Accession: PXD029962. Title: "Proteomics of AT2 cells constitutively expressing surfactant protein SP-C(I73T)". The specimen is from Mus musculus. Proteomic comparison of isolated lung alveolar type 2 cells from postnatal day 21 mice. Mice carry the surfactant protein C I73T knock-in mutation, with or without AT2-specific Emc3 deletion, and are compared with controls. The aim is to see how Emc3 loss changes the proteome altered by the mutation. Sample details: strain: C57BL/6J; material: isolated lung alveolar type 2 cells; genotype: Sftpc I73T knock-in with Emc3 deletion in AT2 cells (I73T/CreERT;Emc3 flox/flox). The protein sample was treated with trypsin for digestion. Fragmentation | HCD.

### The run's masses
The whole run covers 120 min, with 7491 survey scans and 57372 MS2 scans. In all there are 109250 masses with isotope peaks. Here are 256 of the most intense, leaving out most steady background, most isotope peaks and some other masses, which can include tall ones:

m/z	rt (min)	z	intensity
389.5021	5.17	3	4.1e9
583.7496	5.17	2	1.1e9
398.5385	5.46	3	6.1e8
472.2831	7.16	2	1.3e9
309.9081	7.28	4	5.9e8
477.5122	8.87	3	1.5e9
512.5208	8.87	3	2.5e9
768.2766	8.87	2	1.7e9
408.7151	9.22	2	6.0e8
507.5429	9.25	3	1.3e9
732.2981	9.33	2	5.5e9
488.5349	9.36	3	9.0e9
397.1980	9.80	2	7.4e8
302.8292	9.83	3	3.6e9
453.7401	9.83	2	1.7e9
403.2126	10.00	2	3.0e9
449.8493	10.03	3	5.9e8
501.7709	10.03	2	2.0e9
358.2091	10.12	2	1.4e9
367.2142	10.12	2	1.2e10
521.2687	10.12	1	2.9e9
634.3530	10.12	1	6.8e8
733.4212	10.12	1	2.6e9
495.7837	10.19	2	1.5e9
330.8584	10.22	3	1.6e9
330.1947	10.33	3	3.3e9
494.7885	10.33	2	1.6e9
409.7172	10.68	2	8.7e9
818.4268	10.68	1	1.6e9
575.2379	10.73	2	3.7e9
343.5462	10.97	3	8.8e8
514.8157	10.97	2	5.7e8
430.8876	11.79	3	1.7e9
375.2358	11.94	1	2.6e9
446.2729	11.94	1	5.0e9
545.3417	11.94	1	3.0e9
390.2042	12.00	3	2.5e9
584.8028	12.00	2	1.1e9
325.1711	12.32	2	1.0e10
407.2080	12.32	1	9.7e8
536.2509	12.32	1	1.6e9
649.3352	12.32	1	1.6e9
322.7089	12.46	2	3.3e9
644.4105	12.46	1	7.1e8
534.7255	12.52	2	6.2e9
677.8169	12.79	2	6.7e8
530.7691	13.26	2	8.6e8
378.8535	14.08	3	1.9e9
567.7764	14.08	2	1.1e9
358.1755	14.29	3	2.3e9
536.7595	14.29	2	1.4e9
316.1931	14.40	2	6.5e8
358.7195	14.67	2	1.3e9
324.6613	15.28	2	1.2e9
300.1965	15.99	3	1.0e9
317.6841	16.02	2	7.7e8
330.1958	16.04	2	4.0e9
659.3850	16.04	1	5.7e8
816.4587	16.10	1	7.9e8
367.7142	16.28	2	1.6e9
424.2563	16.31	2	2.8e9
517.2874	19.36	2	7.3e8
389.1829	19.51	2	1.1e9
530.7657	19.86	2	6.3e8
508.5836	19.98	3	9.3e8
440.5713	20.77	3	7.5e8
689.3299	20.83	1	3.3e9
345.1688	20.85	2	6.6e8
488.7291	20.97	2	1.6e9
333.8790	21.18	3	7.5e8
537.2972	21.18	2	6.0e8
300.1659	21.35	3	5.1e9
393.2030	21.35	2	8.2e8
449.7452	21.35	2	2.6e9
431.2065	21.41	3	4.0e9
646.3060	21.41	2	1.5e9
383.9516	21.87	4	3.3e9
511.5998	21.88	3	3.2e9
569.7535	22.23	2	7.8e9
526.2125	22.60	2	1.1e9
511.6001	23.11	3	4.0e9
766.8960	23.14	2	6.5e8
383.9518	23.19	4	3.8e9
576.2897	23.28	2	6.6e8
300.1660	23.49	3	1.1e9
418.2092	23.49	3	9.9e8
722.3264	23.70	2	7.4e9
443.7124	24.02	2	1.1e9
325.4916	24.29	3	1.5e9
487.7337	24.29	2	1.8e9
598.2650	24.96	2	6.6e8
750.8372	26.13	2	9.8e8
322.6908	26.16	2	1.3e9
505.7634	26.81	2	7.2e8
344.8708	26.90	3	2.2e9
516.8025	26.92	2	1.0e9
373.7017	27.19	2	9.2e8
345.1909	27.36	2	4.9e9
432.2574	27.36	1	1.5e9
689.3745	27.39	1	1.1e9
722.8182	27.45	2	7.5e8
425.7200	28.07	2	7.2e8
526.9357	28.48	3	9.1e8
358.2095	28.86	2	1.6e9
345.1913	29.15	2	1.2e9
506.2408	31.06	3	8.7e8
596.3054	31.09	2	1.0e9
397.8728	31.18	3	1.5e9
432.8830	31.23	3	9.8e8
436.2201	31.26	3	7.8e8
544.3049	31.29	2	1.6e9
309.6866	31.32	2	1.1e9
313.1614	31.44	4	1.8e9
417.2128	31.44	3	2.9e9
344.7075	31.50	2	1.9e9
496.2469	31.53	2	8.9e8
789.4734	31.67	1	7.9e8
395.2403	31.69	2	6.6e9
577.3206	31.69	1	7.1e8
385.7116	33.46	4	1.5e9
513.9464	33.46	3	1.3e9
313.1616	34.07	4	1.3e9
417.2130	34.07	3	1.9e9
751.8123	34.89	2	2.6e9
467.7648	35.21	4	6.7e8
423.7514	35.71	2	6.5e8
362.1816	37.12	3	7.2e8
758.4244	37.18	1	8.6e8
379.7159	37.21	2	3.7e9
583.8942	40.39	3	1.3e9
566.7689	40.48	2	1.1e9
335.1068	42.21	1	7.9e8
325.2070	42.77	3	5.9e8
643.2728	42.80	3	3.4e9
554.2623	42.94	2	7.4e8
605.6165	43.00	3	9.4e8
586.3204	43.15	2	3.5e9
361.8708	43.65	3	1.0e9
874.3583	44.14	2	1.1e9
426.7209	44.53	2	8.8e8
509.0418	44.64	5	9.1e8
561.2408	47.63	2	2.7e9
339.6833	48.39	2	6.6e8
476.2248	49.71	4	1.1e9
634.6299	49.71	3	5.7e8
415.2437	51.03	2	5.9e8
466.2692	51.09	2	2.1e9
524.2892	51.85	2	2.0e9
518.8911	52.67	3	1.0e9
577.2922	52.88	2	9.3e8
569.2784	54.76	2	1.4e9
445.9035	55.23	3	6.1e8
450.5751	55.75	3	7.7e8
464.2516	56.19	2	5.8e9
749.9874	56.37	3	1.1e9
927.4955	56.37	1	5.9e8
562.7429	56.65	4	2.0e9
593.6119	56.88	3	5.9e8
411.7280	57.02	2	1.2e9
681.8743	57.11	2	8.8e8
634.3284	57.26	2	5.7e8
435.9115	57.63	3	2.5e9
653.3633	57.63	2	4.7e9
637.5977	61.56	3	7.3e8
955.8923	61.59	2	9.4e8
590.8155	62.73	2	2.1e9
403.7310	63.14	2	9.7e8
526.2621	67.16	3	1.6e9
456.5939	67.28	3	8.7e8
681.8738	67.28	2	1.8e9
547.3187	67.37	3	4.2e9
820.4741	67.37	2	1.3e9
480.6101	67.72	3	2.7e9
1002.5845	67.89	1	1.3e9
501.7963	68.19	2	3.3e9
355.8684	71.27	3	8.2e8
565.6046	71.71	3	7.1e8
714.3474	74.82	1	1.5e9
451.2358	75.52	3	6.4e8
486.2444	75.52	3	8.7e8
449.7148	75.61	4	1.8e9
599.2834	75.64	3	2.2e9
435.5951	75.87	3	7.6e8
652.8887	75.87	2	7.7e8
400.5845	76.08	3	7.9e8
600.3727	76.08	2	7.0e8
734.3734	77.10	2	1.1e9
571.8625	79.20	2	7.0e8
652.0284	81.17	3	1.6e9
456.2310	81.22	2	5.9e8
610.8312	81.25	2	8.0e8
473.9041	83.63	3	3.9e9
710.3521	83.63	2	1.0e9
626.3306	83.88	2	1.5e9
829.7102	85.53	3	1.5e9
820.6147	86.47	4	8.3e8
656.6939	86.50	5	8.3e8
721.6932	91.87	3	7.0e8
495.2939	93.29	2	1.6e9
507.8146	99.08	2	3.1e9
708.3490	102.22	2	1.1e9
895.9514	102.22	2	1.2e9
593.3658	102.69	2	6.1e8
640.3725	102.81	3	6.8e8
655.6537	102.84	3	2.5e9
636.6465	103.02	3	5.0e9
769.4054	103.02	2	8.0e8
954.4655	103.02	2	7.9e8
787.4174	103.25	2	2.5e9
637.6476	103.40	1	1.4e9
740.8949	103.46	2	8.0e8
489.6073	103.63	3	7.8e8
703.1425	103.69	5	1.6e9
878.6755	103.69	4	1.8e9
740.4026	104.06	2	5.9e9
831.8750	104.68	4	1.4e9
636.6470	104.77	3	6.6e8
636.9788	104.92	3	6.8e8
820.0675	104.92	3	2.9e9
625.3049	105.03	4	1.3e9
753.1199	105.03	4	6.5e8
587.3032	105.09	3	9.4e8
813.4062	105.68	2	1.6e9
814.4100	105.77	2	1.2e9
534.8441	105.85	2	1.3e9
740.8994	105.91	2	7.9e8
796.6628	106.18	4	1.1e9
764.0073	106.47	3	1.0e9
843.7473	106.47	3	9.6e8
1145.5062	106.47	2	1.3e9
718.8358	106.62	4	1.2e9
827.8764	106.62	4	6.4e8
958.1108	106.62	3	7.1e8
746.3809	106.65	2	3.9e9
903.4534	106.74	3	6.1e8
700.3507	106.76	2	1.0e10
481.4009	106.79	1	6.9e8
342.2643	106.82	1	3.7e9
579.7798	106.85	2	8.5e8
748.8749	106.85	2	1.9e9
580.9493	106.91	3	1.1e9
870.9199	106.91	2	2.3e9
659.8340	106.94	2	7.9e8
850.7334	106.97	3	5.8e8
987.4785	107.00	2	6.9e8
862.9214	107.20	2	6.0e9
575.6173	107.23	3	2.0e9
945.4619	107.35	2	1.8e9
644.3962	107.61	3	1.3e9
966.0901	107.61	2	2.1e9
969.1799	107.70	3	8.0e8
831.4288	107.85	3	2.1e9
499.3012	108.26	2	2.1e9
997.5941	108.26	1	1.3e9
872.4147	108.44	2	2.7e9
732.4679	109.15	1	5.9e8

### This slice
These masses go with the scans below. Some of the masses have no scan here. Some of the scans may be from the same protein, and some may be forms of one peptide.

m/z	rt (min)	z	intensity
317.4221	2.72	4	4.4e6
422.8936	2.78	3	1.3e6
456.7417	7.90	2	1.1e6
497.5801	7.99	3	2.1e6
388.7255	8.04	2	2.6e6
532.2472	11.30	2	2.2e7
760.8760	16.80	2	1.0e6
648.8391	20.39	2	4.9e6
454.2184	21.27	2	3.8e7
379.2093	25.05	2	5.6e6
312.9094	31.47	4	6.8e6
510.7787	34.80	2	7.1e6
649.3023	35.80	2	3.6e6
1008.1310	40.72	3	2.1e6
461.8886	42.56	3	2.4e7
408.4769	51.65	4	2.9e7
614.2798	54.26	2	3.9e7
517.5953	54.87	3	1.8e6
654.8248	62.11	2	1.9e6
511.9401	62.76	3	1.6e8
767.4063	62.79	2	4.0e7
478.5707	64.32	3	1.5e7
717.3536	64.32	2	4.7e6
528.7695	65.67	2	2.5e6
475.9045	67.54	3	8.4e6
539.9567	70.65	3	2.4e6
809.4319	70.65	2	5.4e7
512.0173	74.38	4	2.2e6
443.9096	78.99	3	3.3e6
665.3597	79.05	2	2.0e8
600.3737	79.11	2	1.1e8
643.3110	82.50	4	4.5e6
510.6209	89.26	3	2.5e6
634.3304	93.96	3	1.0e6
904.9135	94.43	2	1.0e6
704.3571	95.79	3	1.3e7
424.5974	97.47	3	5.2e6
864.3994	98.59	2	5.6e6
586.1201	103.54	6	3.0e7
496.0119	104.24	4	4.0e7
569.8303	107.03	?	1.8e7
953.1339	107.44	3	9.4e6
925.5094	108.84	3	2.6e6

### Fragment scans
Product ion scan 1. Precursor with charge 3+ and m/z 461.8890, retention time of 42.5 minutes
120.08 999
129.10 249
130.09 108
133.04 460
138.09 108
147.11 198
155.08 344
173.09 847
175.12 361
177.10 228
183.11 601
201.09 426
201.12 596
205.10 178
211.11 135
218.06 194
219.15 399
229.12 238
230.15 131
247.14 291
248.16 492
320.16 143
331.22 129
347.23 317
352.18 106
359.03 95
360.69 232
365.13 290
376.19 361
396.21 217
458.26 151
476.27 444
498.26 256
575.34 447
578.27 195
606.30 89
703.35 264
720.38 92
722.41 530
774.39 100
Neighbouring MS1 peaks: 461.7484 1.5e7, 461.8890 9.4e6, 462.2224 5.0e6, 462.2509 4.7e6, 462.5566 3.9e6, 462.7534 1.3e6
Assignments: 120.08 immonium F, 133.04 immonium C(cam), 175.12 y1+, 201.12 a2+, 211.11 b2-H2O+, 229.12 b2+, 331.22 y2+, 352.18 y5-NH3++, 360.69 y5++, 365.13 int(C[+57.0215]GF), 396.21 y6++, 498.26 y8++, 578.27 y9++, 606.30 y4-NH3+, 703.35 y5-NH3+, 720.38 y5+, 774.39 y6-NH3+
Peptide call: EVC[+57.0215]GFAPYERR
Confidence in the match: confident, 99%
From: Large ribosomal subunit protein eL36 (Rpl36, P47964)

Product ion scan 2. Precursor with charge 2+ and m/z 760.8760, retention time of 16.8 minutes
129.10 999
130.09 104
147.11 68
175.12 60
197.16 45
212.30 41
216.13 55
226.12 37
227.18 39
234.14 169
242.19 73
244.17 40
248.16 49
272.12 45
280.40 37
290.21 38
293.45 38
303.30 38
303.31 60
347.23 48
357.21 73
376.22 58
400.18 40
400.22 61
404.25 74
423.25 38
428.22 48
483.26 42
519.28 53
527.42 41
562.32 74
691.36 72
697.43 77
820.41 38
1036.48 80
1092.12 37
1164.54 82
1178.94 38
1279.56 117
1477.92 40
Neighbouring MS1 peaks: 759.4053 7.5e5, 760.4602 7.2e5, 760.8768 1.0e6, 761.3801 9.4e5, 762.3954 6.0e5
Assignments: 129.10 y1-H2O+, 130.09 y1-NH3+, 147.11 y1+, 216.13 y2-H2O+, 234.14 y2+, 242.19 b2+, 347.23 y3+, 357.21 b3+, 562.32 y5+, 691.36 y6+, 820.41 y7+, 1036.48 y9+, 1164.54 y11+, 1279.56 y12+
Peptide call: LKDGASEEETNLSK
Confidence in the match: confident, 99%
From: Carboxylesterase 1D (Ces1d, Q8VCT4)

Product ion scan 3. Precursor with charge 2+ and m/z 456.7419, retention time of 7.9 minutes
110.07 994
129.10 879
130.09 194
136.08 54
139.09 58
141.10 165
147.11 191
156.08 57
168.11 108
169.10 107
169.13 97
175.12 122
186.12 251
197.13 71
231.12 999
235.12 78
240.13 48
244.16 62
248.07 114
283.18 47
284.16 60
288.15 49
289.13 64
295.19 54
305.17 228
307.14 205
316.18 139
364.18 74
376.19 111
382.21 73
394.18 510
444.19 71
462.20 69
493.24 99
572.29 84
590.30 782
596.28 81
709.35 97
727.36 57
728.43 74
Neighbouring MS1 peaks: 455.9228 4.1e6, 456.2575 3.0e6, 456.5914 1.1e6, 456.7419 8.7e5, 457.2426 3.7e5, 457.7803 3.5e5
Assignments: 110.07 immonium H, 129.10 y1-H2O+, 130.09 y1-NH3+, 147.11 y1+, 168.11 b2-H2O+, 169.10 b2-NH3+, 169.13 int(PV-CO), 186.12 b2+, 197.13 int(PV), 235.12 int(HP), 248.07 int(SC[+57.0215]), 284.16 int(PVS), 289.13 y2-H2O+, 295.19 a3+, 305.17 b3-H2O+, 307.14 y2+, 364.18 y6++, 394.18 y3+, 444.19 int(PVSC[+57.0215]), 493.24 y4+, 572.29 y5-H2O+, 590.30 y5+, 709.35 y6-H2O+, 727.36 y6+
Peptide call: GKHPVSC[+57.0215]K
Confidence in the match: confident, 99%
From: Hydroxyacyl-coenzyme A dehydrogenase, mitochondrial (Hadh, Q61425)

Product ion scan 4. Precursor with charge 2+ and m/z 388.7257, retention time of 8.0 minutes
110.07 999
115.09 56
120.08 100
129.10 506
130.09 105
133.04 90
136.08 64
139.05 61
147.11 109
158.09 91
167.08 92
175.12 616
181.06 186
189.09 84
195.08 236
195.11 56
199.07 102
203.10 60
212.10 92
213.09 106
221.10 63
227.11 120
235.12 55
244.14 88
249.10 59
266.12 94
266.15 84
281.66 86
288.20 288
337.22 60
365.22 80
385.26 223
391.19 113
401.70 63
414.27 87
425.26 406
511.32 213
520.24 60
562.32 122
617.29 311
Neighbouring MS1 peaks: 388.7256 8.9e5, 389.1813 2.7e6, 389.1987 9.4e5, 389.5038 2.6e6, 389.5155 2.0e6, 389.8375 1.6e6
Assignments: 110.07 immonium H, 129.10 y1-H2O+, 130.09 y1-NH3+, 147.11 y1+, 266.12 b3+, 266.15 int(PPA), 365.22 int(PPAV), 414.27 y4+, 511.32 y5+
Peptide call: AGHPPAVK
Confidence in the match: probable, 90%
From: Death-associated protein 1 (Dap, Q91XC8)

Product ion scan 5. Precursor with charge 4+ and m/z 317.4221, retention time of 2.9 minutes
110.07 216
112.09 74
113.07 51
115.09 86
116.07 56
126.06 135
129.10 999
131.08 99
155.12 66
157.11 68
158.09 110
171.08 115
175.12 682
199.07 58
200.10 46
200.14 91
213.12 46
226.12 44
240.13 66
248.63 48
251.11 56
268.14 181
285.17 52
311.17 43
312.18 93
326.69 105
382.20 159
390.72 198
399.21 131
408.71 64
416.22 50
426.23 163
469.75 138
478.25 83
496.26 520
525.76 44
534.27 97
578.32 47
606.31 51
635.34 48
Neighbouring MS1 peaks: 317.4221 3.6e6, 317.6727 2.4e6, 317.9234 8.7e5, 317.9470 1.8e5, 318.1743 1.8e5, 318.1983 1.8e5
Assignments: 110.07 immonium H, 112.09 immonium R-NH3, 157.11 y1-H2O+, 158.09 y1-NH3+, 175.12 y1+, 200.10 int(AQ), 200.14 b2+, 248.63 y4++, 285.17 int(QR), 311.17 b3-H2O+, 312.18 y2+, 326.69 y5++, 382.20 y6-NH3++, 390.72 y6++, 399.21 y3+, 416.22 b4+, 426.23 y7++, 469.75 y8++, 478.25 b9++, 496.26 y4+, 525.76 y9-NH3++, 534.27 y9++, 635.34 y5-NH3+
Peptide call: AKESAQRPSHR
Confidence in the match: confident, 99%
From: Carboxylesterase 1D (Ces1d, Q8VCT4)

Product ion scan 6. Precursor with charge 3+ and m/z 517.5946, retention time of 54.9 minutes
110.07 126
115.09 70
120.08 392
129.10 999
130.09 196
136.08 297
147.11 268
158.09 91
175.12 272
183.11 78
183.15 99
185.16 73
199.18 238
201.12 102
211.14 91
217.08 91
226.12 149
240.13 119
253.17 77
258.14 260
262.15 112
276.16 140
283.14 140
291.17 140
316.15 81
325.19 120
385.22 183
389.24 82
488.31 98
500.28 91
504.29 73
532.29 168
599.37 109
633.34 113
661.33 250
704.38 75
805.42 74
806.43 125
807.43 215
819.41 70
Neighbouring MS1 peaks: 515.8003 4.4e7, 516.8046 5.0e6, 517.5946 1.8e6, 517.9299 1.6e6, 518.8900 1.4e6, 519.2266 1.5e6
Assignments: 120.08 immonium F, 129.10 y1-H2O+, 130.09 y1-NH3+, 147.11 y1+, 253.17 b2-NH3+, 258.14 y2-H2O+, 276.16 y2+, 316.15 int(SEV), 385.22 b3+, 389.24 y3+, 488.31 y4+, 504.29 a4+, 532.29 b4+, 633.34 a5+, 661.33 b5+, 704.38 y6+, 819.41 y7+
Peptide call: LRDFEADSEVIEK
Confidence in the match: confident, 99%
From: Utrophin (Utrn, E9Q6R7)

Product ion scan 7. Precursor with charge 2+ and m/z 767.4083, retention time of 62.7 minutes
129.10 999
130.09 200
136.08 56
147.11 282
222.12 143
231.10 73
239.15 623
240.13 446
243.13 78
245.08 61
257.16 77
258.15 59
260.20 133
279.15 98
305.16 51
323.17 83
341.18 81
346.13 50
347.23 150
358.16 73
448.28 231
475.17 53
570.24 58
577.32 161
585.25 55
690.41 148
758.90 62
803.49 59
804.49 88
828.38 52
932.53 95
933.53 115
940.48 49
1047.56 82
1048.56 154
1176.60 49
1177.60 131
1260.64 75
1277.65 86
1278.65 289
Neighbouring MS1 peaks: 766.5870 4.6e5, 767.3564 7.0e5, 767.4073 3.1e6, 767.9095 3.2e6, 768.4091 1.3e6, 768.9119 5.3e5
Assignments: 129.10 y1-H2O+, 130.09 y1-NH3+, 147.11 y1+, 231.10 int(TE), 239.15 b2-H2O+, 240.13 b2-NH3+, 243.13 int(EL), 245.08 int(ED), 257.16 b2+, 260.20 y2+, 341.18 b3-NH3+, 346.13 int(TED), 347.23 y3+, 358.16 int(DEL), 448.28 y4+, 475.17 int(TEDE), 577.32 y5+, 585.25 b5-NH3+, 690.41 y6+, 803.49 y7+, 932.53 y8+, 1047.56 y9+, 1176.60 y10+, 1277.65 y11+
Peptide call: QKTEDELLETSLK
Confidence in the match: confident, 99%
From: Carboxylesterase 1D (Ces1d, Q8VCT4)

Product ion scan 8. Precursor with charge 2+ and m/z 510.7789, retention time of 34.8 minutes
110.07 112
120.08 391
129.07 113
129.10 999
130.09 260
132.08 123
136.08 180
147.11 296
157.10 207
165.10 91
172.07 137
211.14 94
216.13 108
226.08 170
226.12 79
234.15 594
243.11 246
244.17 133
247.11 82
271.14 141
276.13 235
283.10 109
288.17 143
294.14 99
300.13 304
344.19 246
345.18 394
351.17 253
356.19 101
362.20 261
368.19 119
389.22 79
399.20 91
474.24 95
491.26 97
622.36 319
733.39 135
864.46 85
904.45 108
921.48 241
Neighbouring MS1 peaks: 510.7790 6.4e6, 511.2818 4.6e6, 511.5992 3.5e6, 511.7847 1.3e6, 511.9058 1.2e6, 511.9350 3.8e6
Assignments: 120.08 immonium F, 129.10 a2+, 130.09 y1-NH3+, 147.11 y1+, 157.10 b2+, 172.07 int(GN), 216.13 y2-H2O+, 234.15 y2+, 243.11 int(NQ), 271.14 b3+, 276.13 int(FQ), 300.13 int(GNQ), 344.19 y3-H2O+, 345.18 y3-NH3+, 356.19 int(NQI), 362.20 y3+, 389.22 int(QIF), 399.20 b4+, 491.26 y4-H2O+, 622.36 y5+, 733.39 y6-NH3+, 864.46 y7+, 904.45 y8-NH3+, 921.48 y8+
Peptide call: VGNQIFQSK
Confidence in the match: confident, 99%
From: Extended synaptotagmin-2 (Esyt2, Q3TZZ7)

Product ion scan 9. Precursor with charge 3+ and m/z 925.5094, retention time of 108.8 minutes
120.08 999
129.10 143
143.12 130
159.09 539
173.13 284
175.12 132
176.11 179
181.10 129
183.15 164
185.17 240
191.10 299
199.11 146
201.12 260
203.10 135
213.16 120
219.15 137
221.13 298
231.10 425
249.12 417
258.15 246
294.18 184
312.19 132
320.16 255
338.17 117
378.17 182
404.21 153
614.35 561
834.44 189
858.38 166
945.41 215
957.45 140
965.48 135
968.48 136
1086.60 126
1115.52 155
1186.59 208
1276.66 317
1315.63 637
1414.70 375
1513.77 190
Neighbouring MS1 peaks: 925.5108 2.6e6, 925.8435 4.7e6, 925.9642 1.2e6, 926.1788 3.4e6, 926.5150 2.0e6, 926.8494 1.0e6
Assignments: 120.08 immonium F, 129.10 y1-H2O+, 159.09 immonium W, 185.17 a2+, 213.16 b2+, 294.18 int(IPT-H2O), 312.19 int(IPT), 404.21 y4+, 614.35 y6+, 834.44 y8+, 965.48 y9+, 1086.60 b10+, 1276.66 y12+
Peptide call: IVGINKQEFGWIIPTLMGYPLAEGK
Confidence in the match: probable, 90%
From: Carboxylesterase 1D (Ces1d, Q8VCT4)

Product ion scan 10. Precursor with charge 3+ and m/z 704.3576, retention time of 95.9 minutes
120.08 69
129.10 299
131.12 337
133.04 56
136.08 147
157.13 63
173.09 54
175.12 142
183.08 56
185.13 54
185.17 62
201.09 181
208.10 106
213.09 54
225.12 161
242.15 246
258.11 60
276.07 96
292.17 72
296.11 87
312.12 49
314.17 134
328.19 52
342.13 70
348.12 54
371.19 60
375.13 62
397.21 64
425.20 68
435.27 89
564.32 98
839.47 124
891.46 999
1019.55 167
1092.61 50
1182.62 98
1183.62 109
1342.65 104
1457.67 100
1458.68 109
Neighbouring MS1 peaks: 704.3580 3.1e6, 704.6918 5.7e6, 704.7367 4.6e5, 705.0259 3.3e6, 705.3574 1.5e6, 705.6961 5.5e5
Assignments: 120.08 immonium F, 133.04 immonium C(cam), 136.08 immonium Y, 157.13 int(AL-CO), 173.09 int(EA-CO), 175.12 y1+, 183.08 int(EA-H2O), 185.13 int(AL), 201.09 int(EA), 225.12 b2-NH3+, 242.15 b2+, 258.11 int(QE), 276.07 int(DC[+57.0215]), 292.17 int(YK), 314.17 int(EAL), 328.19 int(LVD), 371.19 b3+, 375.13 int(VDC[+57.0215]), 425.20 b4-NH3+, 435.27 y3+, 564.32 y4+, 891.46 y7+, 1019.55 y8+, 1182.62 y9+, 1183.62 y9+ isotope, 1342.65 y10+, 1457.67 y11+, 1458.68 y11+ isotope
Peptide call: LQEALVDC[+57.0215]YKPTEEFIR
Confidence in the match: confident, 99%
From: Protein phosphatase 1 regulatory subunit 14C (Ppp1r14c, Q8R4S0)

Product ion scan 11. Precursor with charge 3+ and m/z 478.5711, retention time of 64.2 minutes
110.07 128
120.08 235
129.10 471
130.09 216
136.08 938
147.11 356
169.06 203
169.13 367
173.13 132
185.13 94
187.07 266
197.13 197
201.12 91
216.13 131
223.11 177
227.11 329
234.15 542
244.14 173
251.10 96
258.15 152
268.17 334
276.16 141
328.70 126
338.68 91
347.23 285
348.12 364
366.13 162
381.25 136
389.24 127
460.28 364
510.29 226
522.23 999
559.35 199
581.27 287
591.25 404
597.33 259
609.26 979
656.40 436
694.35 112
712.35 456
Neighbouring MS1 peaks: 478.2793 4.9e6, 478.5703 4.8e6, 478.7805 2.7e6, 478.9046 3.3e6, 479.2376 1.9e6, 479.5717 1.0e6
Assignments: 129.10 y1-H2O+, 130.09 y1-NH3+, 136.08 immonium Y, 147.11 y1+, 173.13 int(SI-CO), 201.12 int(SI), 216.13 y2-H2O+, 223.11 int(SY-CO), 227.11 b2-NH3+, 234.15 y2+, 244.14 b2+, 251.10 int(SY), 347.23 y3+, 348.12 int(YDS-H2O), 366.13 int(YDS), 510.29 y4+, 522.23 b4+, 581.27 a5+, 591.25 b5-H2O+, 597.33 y5+, 609.26 b5+, 694.35 y6-H2O+, 712.35 y6+
Peptide call: SRYDSIDSYLSK
Confidence in the match: confident, 99%
From: Glutamate--cysteine ligase catalytic subunit (Gclc, P97494)

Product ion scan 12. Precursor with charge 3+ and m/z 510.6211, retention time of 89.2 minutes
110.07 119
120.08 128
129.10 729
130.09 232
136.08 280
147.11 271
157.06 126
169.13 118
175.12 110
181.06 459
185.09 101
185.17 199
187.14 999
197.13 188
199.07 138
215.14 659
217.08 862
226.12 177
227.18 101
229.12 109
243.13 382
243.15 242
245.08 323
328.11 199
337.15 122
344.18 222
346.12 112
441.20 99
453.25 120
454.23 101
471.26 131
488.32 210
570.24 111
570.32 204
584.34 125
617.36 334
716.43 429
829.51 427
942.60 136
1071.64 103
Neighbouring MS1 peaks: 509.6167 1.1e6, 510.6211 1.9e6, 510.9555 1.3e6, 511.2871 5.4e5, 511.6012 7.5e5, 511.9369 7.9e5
Assignments: 129.10 y1-H2O+, 130.09 y1-NH3+, 147.11 y1+, 217.08 a2+, 245.08 b2+, 328.11 b3-H2O+, 344.18 int(ETI), 346.12 b3+, 441.20 b4-H2O+, 471.26 int(VENK), 488.32 y4+, 570.24 b5-H2O+, 617.36 y5+, 716.43 y6+, 829.51 y7+, 942.60 y8+, 1071.64 y9+
Peptide call: DETIEIIVENKVK
Confidence in the match: confident, 99%
From: Resistin-like alpha (Retnla, Q9EP95)

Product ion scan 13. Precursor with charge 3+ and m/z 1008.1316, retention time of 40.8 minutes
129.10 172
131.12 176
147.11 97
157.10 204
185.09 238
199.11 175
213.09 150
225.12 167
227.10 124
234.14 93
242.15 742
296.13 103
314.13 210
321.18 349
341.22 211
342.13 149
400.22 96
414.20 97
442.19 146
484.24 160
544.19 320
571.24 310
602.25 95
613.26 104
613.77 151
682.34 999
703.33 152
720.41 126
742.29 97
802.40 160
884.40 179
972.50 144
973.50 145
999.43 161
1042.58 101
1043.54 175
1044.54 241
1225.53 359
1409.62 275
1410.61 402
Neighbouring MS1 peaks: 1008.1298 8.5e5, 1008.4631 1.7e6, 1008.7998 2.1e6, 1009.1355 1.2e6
Assignments: 129.10 y1-H2O+, 147.11 y1+, 157.10 int(PS-CO), 185.09 int(PS), 199.11 int(PT), 213.09 int(PD), 225.12 b2-NH3+, 227.10 int(EP), 234.14 y2+, 242.15 b2+, 296.13 int(PDT-H2O), 314.13 int(PDT), 321.18 y3+, 341.22 b3+, 342.13 int(PED), 400.22 int(KEAA), 442.19 int(PDTGA), 484.24 y4+, 544.19 int(PEDSD), 571.24 int(PDTGAE), 613.26 y11++, 613.77 y11++ isotope, 682.34 y6+, 884.40 y8+, 972.50 b9+, 973.50 b9+ isotope, 999.43 y9+, 1043.54 b10+, 1225.53 y11+, 1409.62 y13+, 1410.61 y13+ isotope
Peptide call: IQVSSEKEAAPDTGAEPSPEDSDPTYSSK
Confidence in the match: probable, 90%
From: Cell cycle and apoptosis regulator protein 2 (Ccar2, Q8VDP4)

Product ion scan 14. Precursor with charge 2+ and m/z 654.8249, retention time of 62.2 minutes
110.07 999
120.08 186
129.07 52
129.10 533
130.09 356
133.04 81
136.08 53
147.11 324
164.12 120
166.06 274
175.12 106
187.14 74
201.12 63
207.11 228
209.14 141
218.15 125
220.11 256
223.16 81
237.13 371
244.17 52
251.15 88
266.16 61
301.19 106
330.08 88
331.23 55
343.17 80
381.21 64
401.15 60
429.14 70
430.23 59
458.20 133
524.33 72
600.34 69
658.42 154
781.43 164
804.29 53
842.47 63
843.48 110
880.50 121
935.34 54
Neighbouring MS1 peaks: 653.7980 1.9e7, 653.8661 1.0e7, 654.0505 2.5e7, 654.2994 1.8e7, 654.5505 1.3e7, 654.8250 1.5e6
Assignments: 110.07 immonium H, 175.12 y1+, 330.08 b3+, 401.15 a4+, 429.14 b4+, 524.33 y4+, 781.43 y6+, 880.50 y7+
Peptide call: C[+39.9949]GEVVQEHVIR
Confidence in the match: likely, 70%
From: Filamin-binding LIM protein 1 (Fblim1, Q71FD7), if the peptide is right

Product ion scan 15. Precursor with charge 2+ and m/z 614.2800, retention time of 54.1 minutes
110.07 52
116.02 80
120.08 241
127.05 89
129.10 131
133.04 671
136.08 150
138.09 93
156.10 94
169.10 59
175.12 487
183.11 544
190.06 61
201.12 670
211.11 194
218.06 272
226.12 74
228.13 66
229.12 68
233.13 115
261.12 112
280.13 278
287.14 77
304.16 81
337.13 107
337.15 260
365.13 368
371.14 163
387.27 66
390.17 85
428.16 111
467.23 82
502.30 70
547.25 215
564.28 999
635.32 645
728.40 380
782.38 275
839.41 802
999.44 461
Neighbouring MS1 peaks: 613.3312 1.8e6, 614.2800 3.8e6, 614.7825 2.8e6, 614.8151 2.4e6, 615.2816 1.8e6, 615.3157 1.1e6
Compared with scan 1, this peptide measures about 156.10 Da lighter. The peaks in common include that scan's b2+ and y1+. Shifted by that mass: that scan's y5+ to 564.28 (y4+ here).
Assignments: 120.08 immonium F, 133.04 immonium C(cam), 136.08 immonium Y, 169.10 int(AP), 175.12 y1+, 190.06 int(C[+57.0215]G-CO), 201.12 a2+, 211.11 b2-H2O+, 218.06 int(C[+57.0215]G), 229.12 b2+, 233.13 int(PY-CO), 261.12 int(PY), 287.14 y2-NH3+, 304.16 y2+, 365.13 int(C[+57.0215]GF), 371.14 b3-H2O+, 390.17 int(PYE), 428.16 b4-H2O+, 467.23 y3+, 547.25 y4-NH3+, 564.28 y4+, 635.32 y5+, 782.38 y6+, 839.41 y7+, 999.44 y8+
Peptide call: EVC[+57.0215]GFAPYER
Confidence in the match: confident, 99%
From: Large ribosomal subunit protein eL36 (Rpl36, P47964)

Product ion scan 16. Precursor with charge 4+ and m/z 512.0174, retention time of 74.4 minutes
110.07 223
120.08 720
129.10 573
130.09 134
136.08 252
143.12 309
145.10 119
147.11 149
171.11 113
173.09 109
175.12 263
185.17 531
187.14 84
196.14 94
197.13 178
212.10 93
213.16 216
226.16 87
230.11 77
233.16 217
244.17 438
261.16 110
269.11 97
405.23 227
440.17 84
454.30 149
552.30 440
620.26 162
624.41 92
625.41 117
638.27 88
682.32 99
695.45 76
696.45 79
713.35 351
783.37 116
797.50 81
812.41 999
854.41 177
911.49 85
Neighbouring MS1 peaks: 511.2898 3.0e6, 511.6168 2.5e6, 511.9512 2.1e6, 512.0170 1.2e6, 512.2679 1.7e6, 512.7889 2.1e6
Assignments: 110.07 immonium H, 120.08 immonium F, 136.08 immonium Y, 175.12 y1+, 405.23 y3+, 552.30 y4+, 682.32 b12-NH3++, 812.41 b7+
Peptide call: QLAQYHAKDPNNLFMVR
Confidence in the match: probable, 90%
From: 26S proteasome non-ATPase regulatory subunit 2 (Psmd2, Q8VDM4)
Likely co-fragmented peptide: MHGGGPTVTAGLPLPK (3+), giving 147.11 y1+, 244.17 y2+, 269.11 b2+, 440.17 b5+, 454.30 y4+, 624.41 y6+, 638.27 b7+, 695.45 y7+

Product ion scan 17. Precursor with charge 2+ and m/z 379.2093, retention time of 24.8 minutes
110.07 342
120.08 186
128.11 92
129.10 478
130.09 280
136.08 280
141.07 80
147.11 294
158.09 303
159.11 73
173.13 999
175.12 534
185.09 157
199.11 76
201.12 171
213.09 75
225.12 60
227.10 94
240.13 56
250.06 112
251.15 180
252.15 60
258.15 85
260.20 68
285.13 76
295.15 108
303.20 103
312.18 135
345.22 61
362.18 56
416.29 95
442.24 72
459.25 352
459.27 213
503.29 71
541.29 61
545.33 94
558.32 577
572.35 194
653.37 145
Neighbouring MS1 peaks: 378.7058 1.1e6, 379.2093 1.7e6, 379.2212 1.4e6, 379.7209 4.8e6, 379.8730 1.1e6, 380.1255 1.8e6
Assignments: 129.10 y1-H2O+, 130.09 y1-NH3+, 147.11 y1+, 185.09 a2+, 213.09 b2+, 303.20 y3+, 416.29 y4+, 545.33 y5+
Peptide call: DPELGVK
Confidence in the match: probable, 90%
From: Elongation factor Tu, mitochondrial (Tufm, Q8BFR5)

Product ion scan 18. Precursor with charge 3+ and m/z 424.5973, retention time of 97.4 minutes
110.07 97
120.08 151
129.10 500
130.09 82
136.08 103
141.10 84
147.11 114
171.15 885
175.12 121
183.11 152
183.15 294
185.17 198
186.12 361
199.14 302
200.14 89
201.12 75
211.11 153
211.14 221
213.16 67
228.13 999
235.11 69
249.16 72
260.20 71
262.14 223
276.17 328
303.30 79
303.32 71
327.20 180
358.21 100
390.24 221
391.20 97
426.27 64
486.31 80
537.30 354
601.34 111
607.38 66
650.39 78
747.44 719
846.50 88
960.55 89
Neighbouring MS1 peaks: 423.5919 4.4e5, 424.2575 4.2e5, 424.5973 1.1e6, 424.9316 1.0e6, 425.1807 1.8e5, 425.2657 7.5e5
Assignments: 120.08 immonium F, 129.10 y1-H2O+, 130.09 y1-NH3+, 147.11 y1+, 171.15 a2+, 183.15 int(PI-CO), 185.17 int(VI-CO), 199.14 b2+, 200.14 int(IN-CO), 211.14 int(PI), 213.16 int(VI), 228.13 int(IN), 262.14 y2+, 276.17 int(FK), 327.20 int(VIN), 358.21 int(PIF), 390.24 y3+, 391.20 int(FKD), 426.27 b4+, 486.31 int(PIFK), 537.30 y4+, 601.34 int(PIFKD), 650.39 y5+, 747.44 y6+, 846.50 y7+, 960.55 y8+
Peptide call: VVINVPIFKDK
Confidence in the match: confident, 99%
From: Glutamate--cysteine ligase catalytic subunit (Gclc, P97494)

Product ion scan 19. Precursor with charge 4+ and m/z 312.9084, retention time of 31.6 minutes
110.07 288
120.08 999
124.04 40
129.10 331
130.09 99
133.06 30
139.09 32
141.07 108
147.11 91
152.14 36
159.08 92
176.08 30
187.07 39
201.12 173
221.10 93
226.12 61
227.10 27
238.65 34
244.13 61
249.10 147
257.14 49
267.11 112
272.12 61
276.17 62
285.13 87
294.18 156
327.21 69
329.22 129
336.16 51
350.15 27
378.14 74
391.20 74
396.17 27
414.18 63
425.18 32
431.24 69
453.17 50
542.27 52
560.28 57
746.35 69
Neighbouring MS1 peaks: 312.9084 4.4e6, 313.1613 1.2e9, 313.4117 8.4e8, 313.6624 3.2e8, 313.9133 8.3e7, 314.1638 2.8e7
Assignments: 110.07 immonium H, 120.08 immonium F, 129.10 y1-H2O+, 130.09 y1-NH3+, 147.11 y1+, 249.10 int(EH-H2O), 267.11 int(EH), 276.17 y2-H2O+, 294.18 y2+, 336.16 y5-H2O++, 396.17 int(HEF-H2O), 414.18 int(HEF), 542.27 y4-H2O+, 560.28 y4+
Peptide call: KM[+15.9949]QREHEFK
Confidence in the match: probable, 90%
From: Uncharacterized protein C4orf54 homolog (E0CYV9)

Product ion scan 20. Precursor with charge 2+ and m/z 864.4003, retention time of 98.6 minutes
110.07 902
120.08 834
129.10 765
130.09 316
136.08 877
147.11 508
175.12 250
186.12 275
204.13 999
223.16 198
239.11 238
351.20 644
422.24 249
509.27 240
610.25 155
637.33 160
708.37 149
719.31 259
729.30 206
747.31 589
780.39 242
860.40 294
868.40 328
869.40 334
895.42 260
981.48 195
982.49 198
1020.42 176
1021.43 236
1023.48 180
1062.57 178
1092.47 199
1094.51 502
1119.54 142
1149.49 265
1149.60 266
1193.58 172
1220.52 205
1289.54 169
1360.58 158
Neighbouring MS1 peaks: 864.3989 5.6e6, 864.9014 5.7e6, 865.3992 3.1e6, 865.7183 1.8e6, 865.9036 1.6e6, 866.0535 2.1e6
Assignments: 110.07 immonium H, 120.08 immonium F, 129.10 y1-H2O+, 130.09 y1-NH3+, 136.08 immonium Y, 147.11 y1+, 186.12 y2-H2O+, 204.13 y2+, 239.11 int(TH), 351.20 y3+, 422.24 y4+, 509.27 y5+, 610.25 b5+, 637.33 y7+, 708.37 y8+, 719.31 a6+, 729.30 b6-H2O+, 747.31 b6+, 860.40 b7+, 868.40 y9+, 869.40 y9+ isotope, 981.48 y10+, 982.49 y10+ isotope, 1020.42 b8+
Peptide call: [-17.0265]-QFSYTHIC[+57.0215]AGASAFGK
Confidence in the match: confident, 99%
From: Electron transfer flavoprotein subunit alpha, mitochondrial (Etfa, Q99LC5)
Likely co-fragmented peptide: VGC[+57.0215]DESPSPSEQQVAQDTEEVFR (3+), giving 175.12 y1+, 780.39 y6+, 895.42 y7+, 1023.48 y8+, 1094.51 y9+, 1193.58 y10+

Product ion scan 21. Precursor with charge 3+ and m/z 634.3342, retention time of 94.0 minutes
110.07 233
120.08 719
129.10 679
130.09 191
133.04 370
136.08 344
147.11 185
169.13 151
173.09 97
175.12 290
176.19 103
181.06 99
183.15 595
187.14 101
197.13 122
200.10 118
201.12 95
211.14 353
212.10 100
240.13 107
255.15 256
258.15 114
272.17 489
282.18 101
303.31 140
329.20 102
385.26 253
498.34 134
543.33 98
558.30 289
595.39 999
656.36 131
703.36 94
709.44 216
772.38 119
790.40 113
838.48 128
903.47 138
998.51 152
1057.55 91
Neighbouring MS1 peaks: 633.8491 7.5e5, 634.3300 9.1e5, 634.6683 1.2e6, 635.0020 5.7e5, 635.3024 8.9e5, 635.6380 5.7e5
Assignments: 120.08 immonium F, 133.04 immonium C(cam), 169.13 int(PV-CO), 175.12 y1+, 183.15 int(PI-CO), 197.13 int(PV), 201.12 int(SI), 211.14 int(PI), 212.10 int(NP), 255.15 y2-NH3+, 272.17 y2+, 329.20 b3-H2O+, 385.26 y3+, 498.34 y4+, 543.33 b5+, 595.39 y5+, 703.36 b6+, 709.44 y6+, 772.38 b7-H2O+, 790.40 b7+, 838.48 y7+, 903.47 b8+, 998.51 y8+
Peptide call: KFAPVC[+57.0215]SIC[+57.0215]ENPIIPR
Confidence in the match: confident, 99%
From: Filamin-binding LIM protein 1 (Fblim1, Q71FD7)

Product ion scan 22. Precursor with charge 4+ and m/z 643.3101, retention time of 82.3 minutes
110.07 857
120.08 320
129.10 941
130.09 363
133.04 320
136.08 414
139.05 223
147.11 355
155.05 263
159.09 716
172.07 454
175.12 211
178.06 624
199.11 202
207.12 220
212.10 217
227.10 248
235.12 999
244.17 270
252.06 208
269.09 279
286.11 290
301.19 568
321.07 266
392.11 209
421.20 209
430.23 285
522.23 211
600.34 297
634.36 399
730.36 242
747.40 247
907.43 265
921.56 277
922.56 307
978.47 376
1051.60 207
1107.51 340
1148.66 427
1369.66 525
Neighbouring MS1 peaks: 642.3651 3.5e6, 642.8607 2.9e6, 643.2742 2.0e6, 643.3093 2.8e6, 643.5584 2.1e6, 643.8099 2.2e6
Assignments: 110.07 immonium H, 129.10 y1-H2O+, 130.09 y1-NH3+, 136.08 immonium Y, 147.11 y1+, 155.05 b2-NH3+, 159.09 immonium W, 172.07 b2+, 269.09 b3-NH3+, 286.11 b3+, 421.20 int(PHW), 1369.66 y11+
Peptide call: NGNPNGGGLPHWPEYDQKEGYLK
Confidence in the match: possible, 60%
From: Carboxylesterase 1D (Ces1d, Q8VCT4), if the peptide is right
Likely co-fragmented peptide: C[+57.0215]C[+57.0215]AADDKEAC[+57.0215]FAVEGPK (3+), giving 244.17 y2+, 301.19 y3+, 321.07 b2+, 392.11 b3+, 430.23 y4+, 600.34 y6+, 747.40 y7+, 907.43 y8+, 978.47 y9+, 1107.51 y10+

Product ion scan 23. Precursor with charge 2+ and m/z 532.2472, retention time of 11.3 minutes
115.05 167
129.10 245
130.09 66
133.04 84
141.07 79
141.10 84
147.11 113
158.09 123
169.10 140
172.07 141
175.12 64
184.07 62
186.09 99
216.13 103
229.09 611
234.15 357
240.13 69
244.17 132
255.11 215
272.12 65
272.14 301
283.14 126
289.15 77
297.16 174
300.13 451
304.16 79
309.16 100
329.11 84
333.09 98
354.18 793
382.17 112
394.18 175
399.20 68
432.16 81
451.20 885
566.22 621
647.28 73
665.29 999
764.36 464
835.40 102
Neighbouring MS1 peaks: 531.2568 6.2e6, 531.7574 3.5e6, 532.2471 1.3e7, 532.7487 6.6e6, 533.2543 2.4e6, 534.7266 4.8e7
Assignments: 115.05 b2+, 129.10 y1-H2O+, 130.09 y1-NH3+, 133.04 immonium C(cam), 147.11 y1+, 158.09 int(NA-CO), 172.07 int(GN), 186.09 int(NA), 216.13 y2-H2O+, 229.09 b3+, 234.15 y2+, 272.12 int(VDG), 272.14 a4+, 300.13 b4+, 333.09 int(DGC[+57.0215]), 382.17 b5-NH3+, 394.18 y3+, 399.20 b5+, 432.16 int(VDGC[+57.0215]), 451.20 y4+, 566.22 y5+, 647.28 y6-H2O+, 665.29 y6+, 764.36 y7+, 835.40 y8+
Peptide call: GGNAVVDGC[+57.0215]SK
Confidence in the match: confident, 99%
From: Glutamate--cysteine ligase catalytic subunit (Gclc, P97494)

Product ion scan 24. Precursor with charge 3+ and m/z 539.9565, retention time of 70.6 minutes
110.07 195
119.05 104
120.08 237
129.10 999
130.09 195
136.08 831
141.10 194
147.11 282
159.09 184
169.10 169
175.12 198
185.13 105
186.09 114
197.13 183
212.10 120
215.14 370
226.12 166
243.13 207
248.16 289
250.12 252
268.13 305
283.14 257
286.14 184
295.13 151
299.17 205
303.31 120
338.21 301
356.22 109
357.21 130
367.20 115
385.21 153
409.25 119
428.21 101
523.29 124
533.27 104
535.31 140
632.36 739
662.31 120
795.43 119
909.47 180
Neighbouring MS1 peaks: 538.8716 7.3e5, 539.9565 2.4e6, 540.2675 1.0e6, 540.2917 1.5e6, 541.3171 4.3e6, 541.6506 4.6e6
Assignments: 129.10 y1-H2O+, 130.09 y1-NH3+, 136.08 immonium Y, 141.10 int(PA-CO), 147.11 y1+, 169.10 int(PA), 185.13 int(LA), 186.09 int(AN), 212.10 int(NP), 215.14 a2+, 243.13 b2+, 248.16 y2+, 268.13 int(PST-H2O), 283.14 int(ANP), 286.14 int(PST), 299.17 int(LAN), 338.21 b3-H2O+, 356.22 b3+, 385.21 int(PSTV), 409.25 b4-H2O+, 523.29 b5-H2O+, 535.31 y5+, 632.36 y6+, 795.43 y7+, 909.47 y8+
Peptide call: ELLANPANYPSTVTK
Confidence in the match: confident, 99%
From: Resistin-like alpha (Retnla, Q9EP95)

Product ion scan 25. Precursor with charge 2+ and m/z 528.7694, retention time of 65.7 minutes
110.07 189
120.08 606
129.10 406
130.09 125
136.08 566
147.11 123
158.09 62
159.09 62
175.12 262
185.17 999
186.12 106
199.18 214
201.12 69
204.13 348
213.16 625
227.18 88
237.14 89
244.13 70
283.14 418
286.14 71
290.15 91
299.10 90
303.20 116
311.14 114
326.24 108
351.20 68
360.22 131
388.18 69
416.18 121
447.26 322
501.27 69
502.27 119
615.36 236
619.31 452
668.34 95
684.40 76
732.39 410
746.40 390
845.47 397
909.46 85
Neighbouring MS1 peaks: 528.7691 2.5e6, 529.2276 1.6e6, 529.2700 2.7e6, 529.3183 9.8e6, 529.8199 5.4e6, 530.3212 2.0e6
Assignments: 120.08 immonium F, 136.08 immonium Y, 158.09 y1-NH3+, 175.12 y1+, 283.14 a2+, 311.14 b2+, 502.27 y4+, 615.36 y5+, 746.40 y6+, 909.46 y7+
Peptide call: FYMLQQAR
Confidence in the match: confident, 99%
From: Utrophin (Utrn, E9Q6R7)
Likely co-fragmented peptide: VIILGDSGVGK (2+), giving 147.11 y1+, 204.13 y2+, 213.16 b2+, 303.20 y3+, 326.24 b3+, 360.22 y4+, 447.26 y5+, 619.31 y7+, 732.39 y8+, 845.47 y9+

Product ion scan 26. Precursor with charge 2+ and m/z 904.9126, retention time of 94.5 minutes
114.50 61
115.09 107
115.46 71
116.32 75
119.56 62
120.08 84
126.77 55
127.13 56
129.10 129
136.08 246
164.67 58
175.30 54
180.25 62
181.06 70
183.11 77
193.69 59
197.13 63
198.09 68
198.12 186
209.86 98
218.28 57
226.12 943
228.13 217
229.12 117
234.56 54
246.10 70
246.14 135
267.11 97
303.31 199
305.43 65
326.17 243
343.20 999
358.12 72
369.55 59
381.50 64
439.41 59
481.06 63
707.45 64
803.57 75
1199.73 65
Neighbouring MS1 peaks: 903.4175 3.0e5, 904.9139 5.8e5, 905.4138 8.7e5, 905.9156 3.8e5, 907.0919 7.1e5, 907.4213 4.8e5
Assignments: no assignments
Peptide call: unknown

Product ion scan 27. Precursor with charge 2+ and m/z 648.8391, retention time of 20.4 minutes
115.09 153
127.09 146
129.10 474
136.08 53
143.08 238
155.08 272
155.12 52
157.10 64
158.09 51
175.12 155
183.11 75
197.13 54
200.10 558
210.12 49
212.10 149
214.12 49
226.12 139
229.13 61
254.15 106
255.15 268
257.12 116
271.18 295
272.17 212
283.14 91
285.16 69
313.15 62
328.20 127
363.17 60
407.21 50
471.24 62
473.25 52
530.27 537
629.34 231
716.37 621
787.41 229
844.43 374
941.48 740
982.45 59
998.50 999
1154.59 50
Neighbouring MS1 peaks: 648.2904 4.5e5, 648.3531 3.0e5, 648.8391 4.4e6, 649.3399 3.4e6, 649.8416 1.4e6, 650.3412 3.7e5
Assignments: 115.09 a2+, 127.09 int(GP-CO), 129.10 int(GV-CO), 143.08 b2+, 155.08 int(GP), 157.10 int(GV), 158.09 y1-NH3+, 175.12 y1+, 200.10 b3+, 212.10 int(NP), 214.12 int(GVG), 226.12 int(PGA), 254.15 int(VGP), 255.15 y2-NH3+, 272.17 y2+, 283.14 int(GPGA), 285.16 int(AGVG), 313.15 int(PGAS), 471.24 y10++, 473.25 y4+, 530.27 y5+, 629.34 y6+, 716.37 y7+, 787.41 y8+, 844.43 y9+, 941.48 y10+, 998.50 y11+, 1154.59 y13+
Peptide call: AAGVGPGASVGSNPR
Confidence in the match: confident, 99%
From: Tight junction protein ZO-3 (Tjp3, Q9QXY1)

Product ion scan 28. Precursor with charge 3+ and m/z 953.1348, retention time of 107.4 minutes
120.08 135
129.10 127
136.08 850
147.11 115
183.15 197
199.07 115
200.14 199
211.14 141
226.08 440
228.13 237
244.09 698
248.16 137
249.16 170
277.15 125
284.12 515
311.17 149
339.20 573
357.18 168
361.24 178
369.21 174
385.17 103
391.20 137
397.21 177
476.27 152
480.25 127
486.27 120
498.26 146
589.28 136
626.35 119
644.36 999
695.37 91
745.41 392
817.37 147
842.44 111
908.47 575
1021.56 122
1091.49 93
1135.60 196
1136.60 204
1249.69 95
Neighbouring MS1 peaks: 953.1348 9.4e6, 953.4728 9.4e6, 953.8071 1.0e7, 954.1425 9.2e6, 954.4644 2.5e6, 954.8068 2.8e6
Assignments: 120.08 immonium F, 129.10 y1-H2O+, 136.08 immonium Y, 147.11 y1+, 183.15 int(IP-CO), 200.14 int(NI-CO), 211.14 int(IP), 226.08 b2-H2O+, 228.13 int(NI), 244.09 b2+, 248.16 y2+, 249.16 int(LY-CO), 277.15 int(LY), 284.12 int(PAD), 339.20 int(PLQ), 357.18 b3+, 361.24 y3+, 385.17 int(TPAD), 391.20 int(YLN), 397.21 int(PADL), 476.27 y4+, 486.27 int(PLQF), 498.26 int(PADLT), 626.35 y6-H2O+, 644.36 y6+, 695.37 b6+, 745.41 y7+, 842.44 b7+, 908.47 y8+, 1021.56 y9+, 1135.60 y10+, 1136.60 y10+ isotope
Peptide call: ENIPLQFSEDC[+57.0215]LYLNIYTPADLTK
Confidence in the match: probable, 90%
From: Carboxylesterase 1D (Ces1d, Q8VCT4)

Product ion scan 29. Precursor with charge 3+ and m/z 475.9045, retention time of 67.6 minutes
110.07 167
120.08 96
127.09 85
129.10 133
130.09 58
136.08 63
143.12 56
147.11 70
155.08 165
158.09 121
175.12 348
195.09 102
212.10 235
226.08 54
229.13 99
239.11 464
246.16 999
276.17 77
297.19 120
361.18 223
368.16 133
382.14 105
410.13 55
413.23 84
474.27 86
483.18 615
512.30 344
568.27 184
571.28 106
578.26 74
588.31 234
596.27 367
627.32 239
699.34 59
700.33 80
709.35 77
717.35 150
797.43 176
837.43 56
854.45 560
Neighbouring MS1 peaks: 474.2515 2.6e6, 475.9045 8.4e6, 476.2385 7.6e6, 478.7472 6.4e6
Assignments: 110.07 immonium H, 158.09 y1-NH3+, 175.12 y1+, 229.13 y2-NH3+, 239.11 b2+, 246.16 y2+, 361.18 y3+, 368.16 b3+, 382.14 int(HED), 474.27 y4+, 483.18 b4+, 568.27 a5+, 571.28 y5-NH3+, 578.26 b5-H2O+, 588.31 y5+, 596.27 b5+, 699.34 y6-H2O+, 700.33 y6-NH3+, 709.35 b6+, 717.35 y6+
Peptide call: THEDILENLDAR
Confidence in the match: confident, 99%
From: 3-mercaptopyruvate sulfurtransferase (Mpst, Q99J99)

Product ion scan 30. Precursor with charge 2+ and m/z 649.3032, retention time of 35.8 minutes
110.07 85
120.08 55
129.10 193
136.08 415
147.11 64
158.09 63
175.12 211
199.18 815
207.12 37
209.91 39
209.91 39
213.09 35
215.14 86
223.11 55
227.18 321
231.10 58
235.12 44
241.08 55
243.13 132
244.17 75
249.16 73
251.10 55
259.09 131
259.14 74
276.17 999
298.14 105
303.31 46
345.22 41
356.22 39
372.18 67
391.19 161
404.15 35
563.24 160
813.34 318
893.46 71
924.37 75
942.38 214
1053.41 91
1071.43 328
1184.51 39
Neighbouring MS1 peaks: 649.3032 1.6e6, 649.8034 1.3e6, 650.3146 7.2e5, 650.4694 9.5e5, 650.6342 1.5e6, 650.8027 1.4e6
Assignments: 136.08 immonium Y, 158.09 y1-NH3+, 175.12 y1+, 199.18 a2+, 215.14 int(LE-CO), 223.11 int(YS-CO), 227.18 b2+, 231.10 int(EE-CO), 241.08 int(EE-H2O), 243.13 int(LE), 251.10 int(YS), 259.09 int(EE), 259.14 y2-NH3+, 276.17 y2+, 356.22 b3+, 372.18 int(LEE), 391.19 y3+, 563.24 y5+, 813.34 y7+, 924.37 y8-H2O+, 942.38 y8+, 1053.41 y9-H2O+, 1071.43 y9+, 1184.51 y10+
Peptide call: LLEEYSGDDTR
Confidence in the match: confident, 99%
From: Utrophin (Utrn, E9Q6R7)

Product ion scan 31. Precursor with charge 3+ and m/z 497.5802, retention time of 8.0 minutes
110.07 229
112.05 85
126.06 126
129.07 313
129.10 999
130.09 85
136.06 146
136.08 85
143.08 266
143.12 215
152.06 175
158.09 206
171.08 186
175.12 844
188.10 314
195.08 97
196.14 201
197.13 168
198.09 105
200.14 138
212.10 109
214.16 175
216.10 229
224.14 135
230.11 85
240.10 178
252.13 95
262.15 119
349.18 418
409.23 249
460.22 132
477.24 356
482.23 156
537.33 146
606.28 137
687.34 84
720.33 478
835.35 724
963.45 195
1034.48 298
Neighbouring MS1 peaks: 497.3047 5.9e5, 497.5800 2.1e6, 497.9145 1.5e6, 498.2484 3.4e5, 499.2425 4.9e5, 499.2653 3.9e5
Assignments: 158.09 y1-NH3+, 175.12 y1+, 188.10 a2+, 198.09 b2-H2O+, 200.14 int(AK), 212.10 int(TQ-H2O), 216.10 b2+, 230.11 int(TQ), 262.15 y2+, 349.18 y3+, 460.22 y4-NH3+, 477.24 y4+, 482.23 y8++, 606.28 y5+, 720.33 y6+, 835.35 y7+, 963.45 y8+, 1034.48 y9+
Peptide call: NTQIAKDNEQSSR
Confidence in the match: confident, 99%
From: H-2 class I histocompatibility antigen, K-Q alpha chain (H2-K1, P14428)

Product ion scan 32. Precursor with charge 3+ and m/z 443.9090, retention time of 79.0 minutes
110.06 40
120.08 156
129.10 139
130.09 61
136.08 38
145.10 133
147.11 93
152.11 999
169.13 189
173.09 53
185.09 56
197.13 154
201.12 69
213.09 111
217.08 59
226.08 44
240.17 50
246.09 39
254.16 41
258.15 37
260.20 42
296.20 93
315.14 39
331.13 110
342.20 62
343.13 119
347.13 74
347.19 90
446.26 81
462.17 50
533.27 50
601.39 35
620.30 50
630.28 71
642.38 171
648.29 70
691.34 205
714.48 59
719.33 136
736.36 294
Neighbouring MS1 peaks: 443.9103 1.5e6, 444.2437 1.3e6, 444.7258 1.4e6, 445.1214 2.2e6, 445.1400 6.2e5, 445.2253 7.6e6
Assignments: 129.10 y1-H2O+, 130.09 y1-NH3+, 147.11 y1+, 201.12 b2+, 258.15 y2-H2O+, 347.19 y3+, 446.26 y4+, 642.38 y6+
Peptide call: ISENMIPVVAEK
Confidence in the match: probable, 90%
From: Carboxylesterase 1D (Ces1d, Q8VCT4)

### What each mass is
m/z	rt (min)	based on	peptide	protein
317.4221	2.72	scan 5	AKESAQRPSHR	Ces1d
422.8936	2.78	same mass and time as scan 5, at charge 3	AKESAQRPSHR	Ces1d
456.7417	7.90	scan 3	GKHPVSC[+57.0215]K	Hadh
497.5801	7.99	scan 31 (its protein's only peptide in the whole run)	NTQIAKDNEQSSR	H2-K1 (rests on one peptide)
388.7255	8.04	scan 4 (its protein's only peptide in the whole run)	AGHPPAVK	Dap (rests on one peptide)
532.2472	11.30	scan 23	GGNAVVDGC[+57.0215]SK	Gclc
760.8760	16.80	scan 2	LKDGASEEETNLSK	Ces1d
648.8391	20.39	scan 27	AAGVGPGASVGSNPR	Tjp3
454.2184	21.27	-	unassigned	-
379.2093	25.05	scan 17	DPELGVK	Tufm
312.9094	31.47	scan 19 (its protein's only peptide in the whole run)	KM[+15.9949]QREHEFK	Uncharacterized protein C4orf54 homolog (E0CYV9) (rests on one peptide)
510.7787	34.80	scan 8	VGNQIFQSK	Esyt2
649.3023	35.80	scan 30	LLEEYSGDDTR	Utrn
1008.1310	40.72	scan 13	IQVSSEKEAAPDTGAEPSPEDSDPTYSSK	Ccar2
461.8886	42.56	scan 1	EVC[+57.0215]GFAPYERR	Rpl36
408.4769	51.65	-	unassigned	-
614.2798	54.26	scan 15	EVC[+57.0215]GFAPYER	Rpl36
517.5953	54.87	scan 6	LRDFEADSEVIEK	Utrn
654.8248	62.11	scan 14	C[+39.9949]GEVVQEHVIR (uncertain)	Fblim1, if the peptide is right
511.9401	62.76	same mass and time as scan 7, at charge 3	QKTEDELLETSLK	Ces1d
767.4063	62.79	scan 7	QKTEDELLETSLK	Ces1d
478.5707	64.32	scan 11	SRYDSIDSYLSK	Gclc
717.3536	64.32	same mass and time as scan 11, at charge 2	SRYDSIDSYLSK	Gclc
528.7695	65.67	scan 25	FYMLQQAR	Utrn
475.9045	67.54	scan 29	THEDILENLDAR	Mpst
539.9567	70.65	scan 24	ELLANPANYPSTVTK	Retnla
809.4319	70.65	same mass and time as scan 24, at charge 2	ELLANPANYPSTVTK	Retnla
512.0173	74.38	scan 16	QLAQYHAKDPNNLFMVR	Psmd2
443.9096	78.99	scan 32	ISENMIPVVAEK	Ces1d
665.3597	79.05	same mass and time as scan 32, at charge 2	ISENMIPVVAEK	Ces1d
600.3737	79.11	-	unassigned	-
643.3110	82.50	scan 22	NGNPNGGGLPHWPEYDQKEGYLK (uncertain)	Ces1d, if the peptide is right
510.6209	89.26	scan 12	DETIEIIVENKVK	Retnla
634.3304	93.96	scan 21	KFAPVC[+57.0215]SIC[+57.0215]ENPIIPR	Fblim1
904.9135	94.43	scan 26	unassigned	-
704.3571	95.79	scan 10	LQEALVDC[+57.0215]YKPTEEFIR	Ppp1r14c
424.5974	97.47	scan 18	VVINVPIFKDK	Gclc
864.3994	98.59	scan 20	[-17.0265]-QFSYTHIC[+57.0215]AGASAFGK	Etfa
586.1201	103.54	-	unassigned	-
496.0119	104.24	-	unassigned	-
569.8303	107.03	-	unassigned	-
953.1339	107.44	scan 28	ENIPLQFSEDC[+57.0215]LYLNIYTPADLTK	Ces1d
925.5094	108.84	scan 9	IVGINKQEFGWIIPTLMGYPLAEGK	Ces1d

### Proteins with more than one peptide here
- Scans 1 and 15: 2 peptides of Large ribosomal subunit protein eL36 (Rpl36, P47964). These scans cover residues 46-56 of its 105 residues.
- Scans 2, 5, 7, 9, 28 and 32: 6 peptides of Carboxylesterase 1D (Ces1d, Q8VCT4). These scans cover residues 106-129, 287-299, 346-370, 389-400, 479-492 and 550-560 of its 565 residues. Scan 22 may belong here too.
- Scans 6, 25 and 30: 3 peptides of Utrophin (Utrn, E9Q6R7). These scans cover residues 1018-1030, 2357-2364 and 2399-2409 of its 3430 residues.
- Scans 11, 18 and 23: 3 peptides of Glutamate--cysteine ligase catalytic subunit (Gclc, P97494). These scans cover residues 201-211, 327-338 and 493-503 of its 637 residues.
- Scans 12 and 24: 2 peptides of Resistin-like alpha (Retnla, Q9EP95). These scans cover residues 24-51 of its 111 residues.